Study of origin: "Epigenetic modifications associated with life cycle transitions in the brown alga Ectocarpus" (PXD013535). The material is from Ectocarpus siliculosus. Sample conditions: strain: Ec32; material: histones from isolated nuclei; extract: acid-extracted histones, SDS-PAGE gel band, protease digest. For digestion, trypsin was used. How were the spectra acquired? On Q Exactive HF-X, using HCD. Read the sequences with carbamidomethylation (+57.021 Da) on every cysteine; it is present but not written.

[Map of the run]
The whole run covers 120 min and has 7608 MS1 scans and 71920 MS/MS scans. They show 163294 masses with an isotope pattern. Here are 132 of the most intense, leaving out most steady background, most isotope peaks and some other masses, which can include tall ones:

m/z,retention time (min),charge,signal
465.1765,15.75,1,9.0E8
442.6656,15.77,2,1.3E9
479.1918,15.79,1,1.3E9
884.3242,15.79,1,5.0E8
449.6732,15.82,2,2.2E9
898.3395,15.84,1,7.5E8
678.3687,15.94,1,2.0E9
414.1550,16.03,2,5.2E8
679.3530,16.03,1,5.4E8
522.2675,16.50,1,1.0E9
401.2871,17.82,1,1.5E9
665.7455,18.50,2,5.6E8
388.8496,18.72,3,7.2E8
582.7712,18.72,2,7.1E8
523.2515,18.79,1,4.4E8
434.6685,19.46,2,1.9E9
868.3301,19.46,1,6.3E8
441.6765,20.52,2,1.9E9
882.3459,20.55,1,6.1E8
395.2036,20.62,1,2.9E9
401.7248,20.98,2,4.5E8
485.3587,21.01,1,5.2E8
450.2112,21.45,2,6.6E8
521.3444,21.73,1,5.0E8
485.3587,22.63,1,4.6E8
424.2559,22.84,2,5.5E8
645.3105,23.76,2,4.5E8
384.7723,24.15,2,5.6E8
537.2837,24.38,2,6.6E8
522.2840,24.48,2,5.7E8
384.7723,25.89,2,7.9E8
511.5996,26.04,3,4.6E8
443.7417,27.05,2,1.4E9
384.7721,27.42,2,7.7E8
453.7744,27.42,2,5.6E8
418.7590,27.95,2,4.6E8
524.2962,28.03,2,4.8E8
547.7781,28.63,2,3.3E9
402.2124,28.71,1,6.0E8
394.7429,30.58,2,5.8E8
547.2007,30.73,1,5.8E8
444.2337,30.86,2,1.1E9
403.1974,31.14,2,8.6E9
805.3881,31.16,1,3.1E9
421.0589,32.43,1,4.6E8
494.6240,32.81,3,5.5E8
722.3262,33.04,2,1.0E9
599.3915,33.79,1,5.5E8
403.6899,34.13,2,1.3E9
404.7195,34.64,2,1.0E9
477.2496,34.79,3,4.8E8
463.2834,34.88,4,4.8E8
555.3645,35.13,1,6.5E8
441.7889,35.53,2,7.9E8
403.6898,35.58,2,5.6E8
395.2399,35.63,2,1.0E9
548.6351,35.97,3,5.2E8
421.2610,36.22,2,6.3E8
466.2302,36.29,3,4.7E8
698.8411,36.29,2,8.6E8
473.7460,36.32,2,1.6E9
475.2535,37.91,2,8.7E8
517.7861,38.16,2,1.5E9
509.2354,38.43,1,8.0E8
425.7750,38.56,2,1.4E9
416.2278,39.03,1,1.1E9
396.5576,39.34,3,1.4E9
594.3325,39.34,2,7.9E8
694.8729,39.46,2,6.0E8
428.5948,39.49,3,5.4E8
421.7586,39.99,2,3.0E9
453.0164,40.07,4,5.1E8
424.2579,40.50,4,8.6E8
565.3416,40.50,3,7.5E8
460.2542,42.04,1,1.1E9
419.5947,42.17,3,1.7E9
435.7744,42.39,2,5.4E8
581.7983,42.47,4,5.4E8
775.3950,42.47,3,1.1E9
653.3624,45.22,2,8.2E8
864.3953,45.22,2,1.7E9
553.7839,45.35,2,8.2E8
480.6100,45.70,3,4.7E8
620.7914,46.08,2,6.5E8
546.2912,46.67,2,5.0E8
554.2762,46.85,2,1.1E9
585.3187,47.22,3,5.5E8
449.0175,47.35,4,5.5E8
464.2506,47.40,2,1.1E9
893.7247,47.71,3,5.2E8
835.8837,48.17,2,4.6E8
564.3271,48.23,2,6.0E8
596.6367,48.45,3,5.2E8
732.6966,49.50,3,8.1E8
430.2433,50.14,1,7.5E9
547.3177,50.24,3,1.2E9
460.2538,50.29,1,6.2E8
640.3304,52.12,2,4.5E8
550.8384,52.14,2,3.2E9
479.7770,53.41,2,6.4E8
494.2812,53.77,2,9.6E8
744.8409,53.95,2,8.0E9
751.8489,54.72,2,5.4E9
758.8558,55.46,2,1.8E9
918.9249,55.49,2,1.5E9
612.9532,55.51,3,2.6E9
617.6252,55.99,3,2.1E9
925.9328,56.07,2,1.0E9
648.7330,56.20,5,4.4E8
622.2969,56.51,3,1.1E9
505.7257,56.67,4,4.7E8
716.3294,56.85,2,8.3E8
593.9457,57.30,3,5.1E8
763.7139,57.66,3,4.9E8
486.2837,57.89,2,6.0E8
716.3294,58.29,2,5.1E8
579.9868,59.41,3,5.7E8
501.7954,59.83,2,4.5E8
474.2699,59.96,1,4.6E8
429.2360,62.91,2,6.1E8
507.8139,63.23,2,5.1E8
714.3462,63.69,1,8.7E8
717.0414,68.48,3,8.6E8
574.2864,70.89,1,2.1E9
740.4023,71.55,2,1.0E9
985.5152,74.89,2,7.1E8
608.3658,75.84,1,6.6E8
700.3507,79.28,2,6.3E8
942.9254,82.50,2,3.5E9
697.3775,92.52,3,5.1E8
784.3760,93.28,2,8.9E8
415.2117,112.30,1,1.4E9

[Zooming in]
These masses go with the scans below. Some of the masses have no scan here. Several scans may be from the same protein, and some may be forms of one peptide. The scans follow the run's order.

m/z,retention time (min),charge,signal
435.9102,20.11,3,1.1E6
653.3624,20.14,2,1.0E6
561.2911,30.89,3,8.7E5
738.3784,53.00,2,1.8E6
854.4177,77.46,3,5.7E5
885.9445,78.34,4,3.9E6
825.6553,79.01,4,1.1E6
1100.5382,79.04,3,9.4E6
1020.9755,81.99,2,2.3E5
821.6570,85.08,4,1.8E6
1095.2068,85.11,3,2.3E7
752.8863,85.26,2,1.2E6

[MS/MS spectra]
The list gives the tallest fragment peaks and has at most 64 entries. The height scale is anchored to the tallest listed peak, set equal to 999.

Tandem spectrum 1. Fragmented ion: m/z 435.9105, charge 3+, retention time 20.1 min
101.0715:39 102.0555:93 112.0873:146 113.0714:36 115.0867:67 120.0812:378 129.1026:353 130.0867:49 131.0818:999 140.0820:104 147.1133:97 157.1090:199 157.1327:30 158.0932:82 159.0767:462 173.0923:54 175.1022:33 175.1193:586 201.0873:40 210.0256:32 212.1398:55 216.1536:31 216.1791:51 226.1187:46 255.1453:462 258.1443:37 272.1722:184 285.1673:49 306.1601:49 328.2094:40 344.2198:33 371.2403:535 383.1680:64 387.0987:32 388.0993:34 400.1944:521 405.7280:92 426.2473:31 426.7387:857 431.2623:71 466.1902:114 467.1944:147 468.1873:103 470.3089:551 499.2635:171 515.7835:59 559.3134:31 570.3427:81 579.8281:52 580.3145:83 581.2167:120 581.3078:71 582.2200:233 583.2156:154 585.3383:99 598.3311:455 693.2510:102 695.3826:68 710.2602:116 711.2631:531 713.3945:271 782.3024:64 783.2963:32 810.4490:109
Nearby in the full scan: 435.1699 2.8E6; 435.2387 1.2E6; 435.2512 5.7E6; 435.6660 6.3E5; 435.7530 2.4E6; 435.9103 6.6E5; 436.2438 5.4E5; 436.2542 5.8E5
Peak assignments:
147.1133: y1
431.2623: y4
559.3134: y5
515.7835: y9 2+
579.8281: y10 2+
580.3145: b10 2+
129.1026: y1-H2O
130.0867: y1-NH3
258.1443: y2-NH3
101.0715: imm. Q
102.0555: imm. E
120.0812: imm. F
Interpretation: FKDKEVQGVQK (confidence 90%)
Protein: Heat shock protein 70 (Hsp, D8LBY7)

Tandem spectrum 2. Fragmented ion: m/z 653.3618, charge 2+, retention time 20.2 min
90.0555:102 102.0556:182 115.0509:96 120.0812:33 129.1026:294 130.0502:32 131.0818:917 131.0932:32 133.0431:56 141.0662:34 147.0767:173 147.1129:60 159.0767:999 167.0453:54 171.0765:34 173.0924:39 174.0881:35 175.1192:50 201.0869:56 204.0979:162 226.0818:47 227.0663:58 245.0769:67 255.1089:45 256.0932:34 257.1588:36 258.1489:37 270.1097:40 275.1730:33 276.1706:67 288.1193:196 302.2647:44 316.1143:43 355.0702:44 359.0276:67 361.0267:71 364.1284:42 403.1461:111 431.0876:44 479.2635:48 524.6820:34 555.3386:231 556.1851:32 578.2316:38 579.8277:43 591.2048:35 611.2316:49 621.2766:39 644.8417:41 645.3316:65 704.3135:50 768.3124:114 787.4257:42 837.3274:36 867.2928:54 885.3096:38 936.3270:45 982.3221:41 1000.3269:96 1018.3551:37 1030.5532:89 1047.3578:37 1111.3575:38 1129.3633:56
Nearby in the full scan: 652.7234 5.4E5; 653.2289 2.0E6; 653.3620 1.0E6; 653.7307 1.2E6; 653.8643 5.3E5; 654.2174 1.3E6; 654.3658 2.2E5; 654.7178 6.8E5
Peak assignments:
147.1129: y1
275.1730: y2
787.4257: y7
1030.5532: y9
579.8277: y10 2+
276.1706: b2
129.1026: y1-H2O
257.1588: y2-H2O
102.0556: imm. E
120.0812: imm. F
Interpretation: FKDKEVQGVQK (confidence 90%)
Protein: Heat shock protein 70 (Hsp, D8LBY7)

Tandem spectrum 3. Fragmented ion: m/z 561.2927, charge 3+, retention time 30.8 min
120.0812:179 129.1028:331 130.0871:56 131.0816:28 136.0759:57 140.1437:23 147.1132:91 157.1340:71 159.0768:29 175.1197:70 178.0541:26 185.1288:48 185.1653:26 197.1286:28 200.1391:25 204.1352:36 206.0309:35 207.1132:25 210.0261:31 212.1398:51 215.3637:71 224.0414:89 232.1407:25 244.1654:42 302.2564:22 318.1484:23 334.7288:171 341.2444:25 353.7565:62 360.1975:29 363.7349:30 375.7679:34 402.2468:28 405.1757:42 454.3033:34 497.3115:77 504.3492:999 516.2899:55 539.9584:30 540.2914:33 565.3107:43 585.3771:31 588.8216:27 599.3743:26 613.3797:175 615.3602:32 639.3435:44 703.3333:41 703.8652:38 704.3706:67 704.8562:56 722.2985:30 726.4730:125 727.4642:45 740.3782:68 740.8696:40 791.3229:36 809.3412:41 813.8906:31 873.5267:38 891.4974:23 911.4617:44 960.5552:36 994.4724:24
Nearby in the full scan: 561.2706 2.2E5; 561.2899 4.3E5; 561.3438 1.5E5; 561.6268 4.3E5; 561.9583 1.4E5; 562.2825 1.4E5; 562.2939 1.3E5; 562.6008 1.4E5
Peak assignments:
147.1132: y1
204.1352: y2
613.3797: y6
726.4730: y7
363.7349: y7 2+
873.5267: y8
960.5552: y9
588.8216: y11 2+
639.3435: y12 2+
703.8652: y13 2+
405.1757: b3
722.2985: b6
809.3412: b7
129.1028: y1-H2O
130.0871: y1-NH3
212.1398: b2-CH4SO
791.3229: b7-H2O
539.9584: p-CH4SO 3+
120.0812: imm. F
540.2914: p-CH4SO 3+ 13C
Interpretation: M(ox)KETSESFLGRPVGK (confidence 99%)
Protein: Heat shock protein 70 (Hsp, D8LBY7)

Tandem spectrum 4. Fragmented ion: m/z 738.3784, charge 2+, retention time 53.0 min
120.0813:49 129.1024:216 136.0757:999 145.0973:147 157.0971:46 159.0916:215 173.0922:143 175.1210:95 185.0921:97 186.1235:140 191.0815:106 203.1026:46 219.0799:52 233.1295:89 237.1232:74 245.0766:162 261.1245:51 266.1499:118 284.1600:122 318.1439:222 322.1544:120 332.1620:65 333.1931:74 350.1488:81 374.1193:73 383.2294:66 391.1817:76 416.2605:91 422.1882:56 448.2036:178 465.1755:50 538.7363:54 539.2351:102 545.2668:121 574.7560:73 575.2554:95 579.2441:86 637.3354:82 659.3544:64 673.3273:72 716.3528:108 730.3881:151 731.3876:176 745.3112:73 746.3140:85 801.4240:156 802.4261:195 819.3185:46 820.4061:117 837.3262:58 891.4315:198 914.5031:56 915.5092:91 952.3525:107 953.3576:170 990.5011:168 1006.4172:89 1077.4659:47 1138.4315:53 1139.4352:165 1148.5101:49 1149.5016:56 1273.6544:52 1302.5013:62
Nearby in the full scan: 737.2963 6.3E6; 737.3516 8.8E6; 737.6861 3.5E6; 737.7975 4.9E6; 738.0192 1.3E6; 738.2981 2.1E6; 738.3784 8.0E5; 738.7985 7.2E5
Peak assignments:
175.1210: y1
333.1931: y3
545.2668: y5
673.3273: y6
820.4061: y7
891.4315: y8
990.5011: y9
1273.6544: y12
637.3354: y12 2+
203.1026: b2
185.0921: b2-H2O
120.0813: imm. F
Interpretation: TTPSVVAFQPDGTR (confidence 99%)
Protein: Heat shock protein 70 (Hsp, D8LBY7)

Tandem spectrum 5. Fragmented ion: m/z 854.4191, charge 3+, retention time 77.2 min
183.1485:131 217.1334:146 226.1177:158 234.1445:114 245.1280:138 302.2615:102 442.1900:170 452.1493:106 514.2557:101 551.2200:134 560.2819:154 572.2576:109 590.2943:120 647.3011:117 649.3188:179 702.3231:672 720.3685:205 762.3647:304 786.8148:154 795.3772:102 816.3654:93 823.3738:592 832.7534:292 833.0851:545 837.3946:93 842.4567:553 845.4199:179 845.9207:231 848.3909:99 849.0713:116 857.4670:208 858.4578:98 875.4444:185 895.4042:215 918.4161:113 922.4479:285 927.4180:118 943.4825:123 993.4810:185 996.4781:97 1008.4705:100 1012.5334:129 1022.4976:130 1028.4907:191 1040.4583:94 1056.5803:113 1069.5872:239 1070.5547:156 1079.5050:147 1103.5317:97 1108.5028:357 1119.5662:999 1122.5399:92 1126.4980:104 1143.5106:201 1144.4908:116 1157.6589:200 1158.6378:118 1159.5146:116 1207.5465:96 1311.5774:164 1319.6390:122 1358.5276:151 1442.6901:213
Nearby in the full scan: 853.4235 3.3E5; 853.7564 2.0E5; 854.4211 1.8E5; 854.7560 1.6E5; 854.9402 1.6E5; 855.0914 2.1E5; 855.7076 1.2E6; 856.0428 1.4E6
Peak assignments:
762.3647: y8
875.4444: y9
1022.4976: y10
1119.5662: y11
560.2819: y11 2+
514.2557: b4
702.3231: b6
927.4180: b8
1028.4907: b9
1143.5106: b10
572.2576: b10 2+
1442.6901: b13
1126.4980: b10-NH3
1311.5774: b12-H2O
1122.5399: b21-NH3 2+
442.1900: internal-PQTD
Interpretation: RELDGMPQTDVSLPFITADSSGPK (confidence 90%)
Protein: Heat shock protein 70 (Hsp, D8LBY7)

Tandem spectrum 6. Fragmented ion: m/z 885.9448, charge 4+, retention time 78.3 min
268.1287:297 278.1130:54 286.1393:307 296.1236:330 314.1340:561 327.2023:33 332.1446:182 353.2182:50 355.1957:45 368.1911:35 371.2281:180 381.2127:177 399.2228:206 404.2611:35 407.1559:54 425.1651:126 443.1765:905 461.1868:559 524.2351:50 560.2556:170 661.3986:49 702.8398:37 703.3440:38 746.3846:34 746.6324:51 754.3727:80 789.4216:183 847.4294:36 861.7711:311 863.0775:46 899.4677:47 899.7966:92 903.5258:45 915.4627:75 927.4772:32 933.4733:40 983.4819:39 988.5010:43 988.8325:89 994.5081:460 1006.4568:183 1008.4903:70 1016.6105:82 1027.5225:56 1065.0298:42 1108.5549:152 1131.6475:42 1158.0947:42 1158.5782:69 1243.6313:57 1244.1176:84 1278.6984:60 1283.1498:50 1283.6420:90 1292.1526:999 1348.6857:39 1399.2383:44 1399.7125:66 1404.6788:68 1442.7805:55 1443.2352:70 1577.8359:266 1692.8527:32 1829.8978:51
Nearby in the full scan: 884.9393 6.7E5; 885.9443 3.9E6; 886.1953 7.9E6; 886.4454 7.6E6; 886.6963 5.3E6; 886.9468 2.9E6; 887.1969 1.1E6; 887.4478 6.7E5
Peak assignments:
404.2611: y3
661.3986: y5
903.5258: y7
1016.6105: y8
1131.6475: y9
1278.6984: y10
1577.8359: y13
789.4216: y13 2+
1692.8527: y14
1829.8978: y15
915.4627: y15 2+
1008.4903: y17 2+
1065.0298: y18 2+
1108.5549: y19 2+
1158.0947: y20 2+
1243.6313: y22 2+
1292.1526: y23 2+
861.7711: y23 3+
1348.6857: y24 2+
899.4677: y24 3+
1399.2383: y25 2+
994.5081: y27 3+
1027.5225: y28 3+
332.1446: b3
461.1868: b4
560.2556: b5
1283.1498: y23-H2O 2+
1283.6420: y23-NH3 2+
314.1340: b3-H2O
443.1765: b4-H2O
268.1287: internal-PST-H2O
286.1393: internal-PST
353.2182: internal-IEK-H2O
368.1911: internal-PGNV
371.2281: internal-IEK
399.2228: internal-PSTL
899.7966: y24 3+ 13C
Interpretation: (ac)-STTEVPSTLPGNVSLADHDPAMFDLIEKEKTR (confidence 99%)
Protein: Serine hydroxymethyltransferase (SHMT2, D8LFD6)

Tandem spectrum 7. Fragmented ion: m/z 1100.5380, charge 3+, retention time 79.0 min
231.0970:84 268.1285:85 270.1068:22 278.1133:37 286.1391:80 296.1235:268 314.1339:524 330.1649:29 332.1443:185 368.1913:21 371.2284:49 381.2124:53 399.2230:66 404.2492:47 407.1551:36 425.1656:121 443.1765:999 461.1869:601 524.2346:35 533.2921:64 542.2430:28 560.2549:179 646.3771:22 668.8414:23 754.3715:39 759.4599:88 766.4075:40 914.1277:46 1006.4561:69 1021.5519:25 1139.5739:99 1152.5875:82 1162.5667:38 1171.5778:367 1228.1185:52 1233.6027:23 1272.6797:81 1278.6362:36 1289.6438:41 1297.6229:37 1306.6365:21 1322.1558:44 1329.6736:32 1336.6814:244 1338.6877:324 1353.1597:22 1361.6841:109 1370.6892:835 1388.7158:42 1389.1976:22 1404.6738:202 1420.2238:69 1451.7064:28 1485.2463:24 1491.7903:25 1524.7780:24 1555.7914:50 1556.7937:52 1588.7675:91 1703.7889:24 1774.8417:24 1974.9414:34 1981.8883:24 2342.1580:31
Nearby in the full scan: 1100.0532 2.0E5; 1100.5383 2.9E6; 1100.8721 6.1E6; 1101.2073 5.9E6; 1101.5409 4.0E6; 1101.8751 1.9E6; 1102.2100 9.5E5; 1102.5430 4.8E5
Relative to scan 6, this peptide measures about 241.16 Da lighter. Shared peaks include that scan's b3, b4 and b5. Shifted by that mass, divided by the ion's charge: scan 6's y13 to 1336.6814 (y11 here), y13 2+ to 668.8414 (y11 2+ here), y14 to 1451.7064 (y12 here), y15 to 1588.7675 (y13 here), y23 2+ to 1171.5778 (y21 2+ here).
Peak assignments:
404.2492: y3
533.2921: y4
646.3771: y5
759.4599: y6
1021.5519: y8
1336.6814: y11
668.8414: y11 2+
1451.7064: y12
1588.7675: y13
1703.7889: y14
1774.8417: y15
1974.9414: y17
1171.5778: y21 2+
1228.1185: y22 2+
1278.6362: y23 2+
1322.1558: y24 2+
1370.6892: y25 2+
1420.2238: y26 2+
231.0970: b2
332.1443: b3
461.1869: b4
560.2549: b5
371.2284: y6-H2O 2+
1272.6797: y11-CH4SO
1139.5739: y21-CH4SO 2+
1162.5667: y21-H2O 2+
1361.6841: y25-H2O 2+
314.1339: b3-H2O
443.1765: b4-H2O
542.2430: b5-H2O
268.1285: internal-PST-H2O
286.1391: internal-PST
330.1649: internal-TEV
368.1913: internal-PGNV
399.2230: internal-PSTL
Interpretation: (ac)-STTEVPSTLPGNVSLADHDPAM(ox)FDLIEKEK (confidence 99%)
Protein: Serine hydroxymethyltransferase (SHMT2, D8LFD6)

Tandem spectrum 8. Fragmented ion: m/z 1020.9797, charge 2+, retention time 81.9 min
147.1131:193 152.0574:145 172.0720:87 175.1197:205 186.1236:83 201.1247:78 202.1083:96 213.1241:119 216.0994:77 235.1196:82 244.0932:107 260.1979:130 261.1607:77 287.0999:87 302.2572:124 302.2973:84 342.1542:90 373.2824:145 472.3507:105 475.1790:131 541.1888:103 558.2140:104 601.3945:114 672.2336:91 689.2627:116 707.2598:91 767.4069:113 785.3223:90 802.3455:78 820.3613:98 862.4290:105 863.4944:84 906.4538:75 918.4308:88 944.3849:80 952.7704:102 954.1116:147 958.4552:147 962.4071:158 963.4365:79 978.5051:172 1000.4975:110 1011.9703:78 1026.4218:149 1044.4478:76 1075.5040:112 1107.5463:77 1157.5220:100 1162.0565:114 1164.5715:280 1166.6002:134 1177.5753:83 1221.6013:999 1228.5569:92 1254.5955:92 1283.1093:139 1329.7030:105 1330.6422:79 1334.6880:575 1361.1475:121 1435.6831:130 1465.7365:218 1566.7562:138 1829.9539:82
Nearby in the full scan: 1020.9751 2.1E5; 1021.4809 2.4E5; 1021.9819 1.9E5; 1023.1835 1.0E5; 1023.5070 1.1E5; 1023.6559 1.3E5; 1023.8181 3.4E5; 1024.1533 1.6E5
Peak assignments:
147.1131: y1
260.1979: y2
373.2824: y3
472.3507: y4
601.3945: y5
863.4944: y7
978.5051: y8
1107.5463: y9
1164.5715: y10
1221.6013: y11
1334.6880: y12
1465.7365: y13
1566.7562: y14
475.1790: b5
707.2598: b7
820.3613: b8
918.4308: y17-NH3 2+
558.2140: b6-H2O
689.2627: b7-H2O
802.3455: b8-H2O
1011.9703: p-H2O 2+
172.0720: internal-NG
216.0994: internal-TN
244.0932: internal-GGE
287.0999: internal-NGD
Interpretation: STNGDTMLGGEDFDEVLLK (confidence 99%)
Protein: Heat shock protein 70 (Hsp, D8LBY7)

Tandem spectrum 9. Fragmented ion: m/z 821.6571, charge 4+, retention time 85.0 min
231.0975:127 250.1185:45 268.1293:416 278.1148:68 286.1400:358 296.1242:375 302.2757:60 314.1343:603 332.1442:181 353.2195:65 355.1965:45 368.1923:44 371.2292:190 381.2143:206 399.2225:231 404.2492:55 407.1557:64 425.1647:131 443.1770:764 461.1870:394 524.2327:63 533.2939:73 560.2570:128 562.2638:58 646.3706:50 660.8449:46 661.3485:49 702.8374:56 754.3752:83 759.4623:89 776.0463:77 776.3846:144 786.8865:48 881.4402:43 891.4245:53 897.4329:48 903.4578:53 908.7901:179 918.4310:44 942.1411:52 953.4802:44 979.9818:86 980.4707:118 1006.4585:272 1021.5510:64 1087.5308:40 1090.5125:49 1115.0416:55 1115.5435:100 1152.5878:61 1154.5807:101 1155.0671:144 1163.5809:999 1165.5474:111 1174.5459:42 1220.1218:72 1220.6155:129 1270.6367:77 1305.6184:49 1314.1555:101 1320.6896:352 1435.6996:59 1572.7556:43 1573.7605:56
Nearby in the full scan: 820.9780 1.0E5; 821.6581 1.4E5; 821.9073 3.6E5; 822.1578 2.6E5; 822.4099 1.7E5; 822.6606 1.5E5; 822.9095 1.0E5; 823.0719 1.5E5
Against scan 7, this peptide measures about 15.99 Da lighter. Recurring here: scan 7's b3, b4, b5, y3, y4, y5, y6 and y8. Shifted by that mass, divided by the ion's charge: that scan's y11 to 1320.6896, y11 2+ to 660.8449, y12 to 1435.6996, y13 to 1572.7556, y21 2+ to 1163.5809.
Peak assignments:
404.2492: y3
533.2939: y4
646.3706: y5
759.4623: y6
1021.5510: y8
1152.5878: y9
1320.6896: y11
660.8449: y11 2+
1435.6996: y12
1572.7556: y13
786.8865: y13 2+
979.9818: y17 2+
1115.0416: y20 2+
1163.5809: y21 2+
776.0463: y21 3+
1220.1218: y22 2+
1270.6367: y23 2+
1314.1555: y24 2+
908.7901: y25 3+
231.0975: b2
332.1442: b3
461.1870: b4
560.2570: b5
371.2292: y6-H2O 2+
1154.5807: y21-H2O 2+
1155.0671: y21-NH3 2+
1305.6184: y24-NH3 2+
314.1343: b3-H2O
443.1770: b4-H2O
268.1293: internal-PST-H2O
286.1400: internal-PST
368.1923: internal-PGNV
399.2225: internal-PSTL
661.3485: y11 2+ 13C
776.3846: y21 3+ 13C
1115.5435: y20 2+ 13C
1220.6155: y22 2+ 13C
1573.7605: y13 13C
Interpretation: (ac)-STTEVPSTLPGNVSLADHDPAMFDLIEKEK (confidence 99%)
Protein: Serine hydroxymethyltransferase (SHMT2, D8LFD6)

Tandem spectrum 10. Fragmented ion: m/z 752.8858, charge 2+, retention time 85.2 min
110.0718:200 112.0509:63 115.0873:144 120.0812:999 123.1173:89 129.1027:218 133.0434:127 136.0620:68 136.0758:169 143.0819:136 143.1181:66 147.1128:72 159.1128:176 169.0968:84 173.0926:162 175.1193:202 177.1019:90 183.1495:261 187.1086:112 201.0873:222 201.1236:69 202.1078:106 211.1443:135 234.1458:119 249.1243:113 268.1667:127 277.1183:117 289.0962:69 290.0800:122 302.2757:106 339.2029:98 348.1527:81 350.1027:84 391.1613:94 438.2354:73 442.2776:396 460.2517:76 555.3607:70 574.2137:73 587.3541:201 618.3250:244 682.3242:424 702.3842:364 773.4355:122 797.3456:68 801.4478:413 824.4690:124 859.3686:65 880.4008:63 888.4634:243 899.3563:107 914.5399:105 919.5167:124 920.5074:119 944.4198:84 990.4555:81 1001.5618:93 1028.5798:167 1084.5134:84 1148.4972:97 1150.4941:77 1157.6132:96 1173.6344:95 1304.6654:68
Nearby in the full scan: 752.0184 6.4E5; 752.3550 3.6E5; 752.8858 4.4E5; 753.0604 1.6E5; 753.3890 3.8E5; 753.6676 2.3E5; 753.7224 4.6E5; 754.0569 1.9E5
Peak assignments:
175.1193: y1
587.3541: y5
702.3842: y6
801.4478: y7
914.5399: y8
1028.5798: y9
1157.6132: y10
1304.6654: y11
201.0873: b2
348.1527: b3
574.2137: b5-NH3
173.0926: a2
391.1613: internal-FEN
120.0812: imm. F
Interpretation: AEFENLVDGLIER (confidence 99%)
Protein: Heat shock protein 70 (Hsp, D8LBY7)
Probably co-isolated: SVCEPLQTGITAIDAM(ox)IPIGR [z=3] - b2 187.1086, y4 442.2776, y5 555.3607, y7 773.4355, y8 888.4634, y11 1173.6344

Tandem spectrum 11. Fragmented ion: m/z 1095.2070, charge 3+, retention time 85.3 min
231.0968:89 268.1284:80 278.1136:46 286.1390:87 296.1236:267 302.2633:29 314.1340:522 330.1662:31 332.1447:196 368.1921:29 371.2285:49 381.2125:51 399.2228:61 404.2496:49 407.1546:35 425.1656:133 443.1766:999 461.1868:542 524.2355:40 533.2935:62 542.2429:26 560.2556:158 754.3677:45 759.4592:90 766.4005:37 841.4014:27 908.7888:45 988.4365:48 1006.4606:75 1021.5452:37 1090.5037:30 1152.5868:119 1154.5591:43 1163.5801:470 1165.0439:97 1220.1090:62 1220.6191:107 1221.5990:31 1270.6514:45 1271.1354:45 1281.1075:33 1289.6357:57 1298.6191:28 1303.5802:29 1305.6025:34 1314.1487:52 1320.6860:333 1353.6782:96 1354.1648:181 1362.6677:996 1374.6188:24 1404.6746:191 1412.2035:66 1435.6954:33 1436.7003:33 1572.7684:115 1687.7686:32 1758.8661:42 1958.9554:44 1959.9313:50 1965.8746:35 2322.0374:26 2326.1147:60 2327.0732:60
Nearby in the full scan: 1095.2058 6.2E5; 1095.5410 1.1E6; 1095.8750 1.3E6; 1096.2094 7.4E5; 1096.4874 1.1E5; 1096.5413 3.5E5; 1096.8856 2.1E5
The same neutral mass as scan 9, in a different charge state and at about the same time. Recurring here: scan 9's y9, y11, y12, y13, y21 2+, y22 2+, y23 2+ and y24 2+.
Peak assignments:
404.2496: y3
533.2935: y4
759.4592: y6
1021.5452: y8
1152.5868: y9
1320.6860: y11
1435.6954: y12
1572.7684: y13
1687.7686: y14
1758.8661: y15
1958.9554: y17
2326.1147: y21
1163.5801: y21 2+
1220.1090: y22 2+
1270.6514: y23 2+
1314.1487: y24 2+
1362.6677: y25 2+
1412.2035: y26 2+
231.0968: b2
332.1447: b3
461.1868: b4
560.2556: b5
371.2285: y6-H2O 2+
1154.5591: y21-H2O 2+
1353.6782: y25-H2O 2+
1354.1648: y25-NH3 2+
314.1340: b3-H2O
443.1766: b4-H2O
542.2429: b5-H2O
268.1284: internal-PST-H2O
286.1390: internal-PST
330.1662: internal-TEV
368.1921: internal-PGNV
399.2228: internal-PSTL
1220.6191: y22 2+ 13C
1436.7003: y12 13C
Interpretation: (ac)-STTEVPSTLPGNVSLADHDPAMFDLIEKEK (confidence 99%)
Protein: Serine hydroxymethyltransferase (SHMT2, D8LFD6)

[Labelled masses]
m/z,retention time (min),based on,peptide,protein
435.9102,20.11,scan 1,FKDKEVQGVQK,Hsp
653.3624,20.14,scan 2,FKDKEVQGVQK,Hsp
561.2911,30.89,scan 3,M(ox)KETSESFLGRPVGK,Hsp
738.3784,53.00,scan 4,TTPSVVAFQPDGTR,Hsp
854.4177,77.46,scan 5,RELDGMPQTDVSLPFITADSSGPK,Hsp
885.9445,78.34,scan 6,(ac)-STTEVPSTLPGNVSLADHDPAMFDLIEKEKTR,SHMT2
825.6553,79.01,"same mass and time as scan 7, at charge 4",(ac)-STTEVPSTLPGNVSLADHDPAM(ox)FDLIEKEK,SHMT2
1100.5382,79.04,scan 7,(ac)-STTEVPSTLPGNVSLADHDPAM(ox)FDLIEKEK,SHMT2
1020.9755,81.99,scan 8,STNGDTMLGGEDFDEVLLK,Hsp
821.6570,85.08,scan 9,(ac)-STTEVPSTLPGNVSLADHDPAMFDLIEKEK,SHMT2
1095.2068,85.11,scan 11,(ac)-STTEVPSTLPGNVSLADHDPAMFDLIEKEK,SHMT2
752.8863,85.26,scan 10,AEFENLVDGLIER,Hsp

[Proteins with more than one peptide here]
- Scans 1, 2, 3, 4, 5, 8 and 10: 6 peptides of Heat shock protein 70 (Hsp, D8LBY7). These scans cover residues 80-93, 122-132, 168-182, 260-278, 311-334 and 343-355 of its 688 residues.
- Scans 6, 7, 9 and 11: 2 peptides of Serine hydroxymethyltransferase (SHMT2, D8LFD6). These scans cover residues 2-33 of its 471 residues.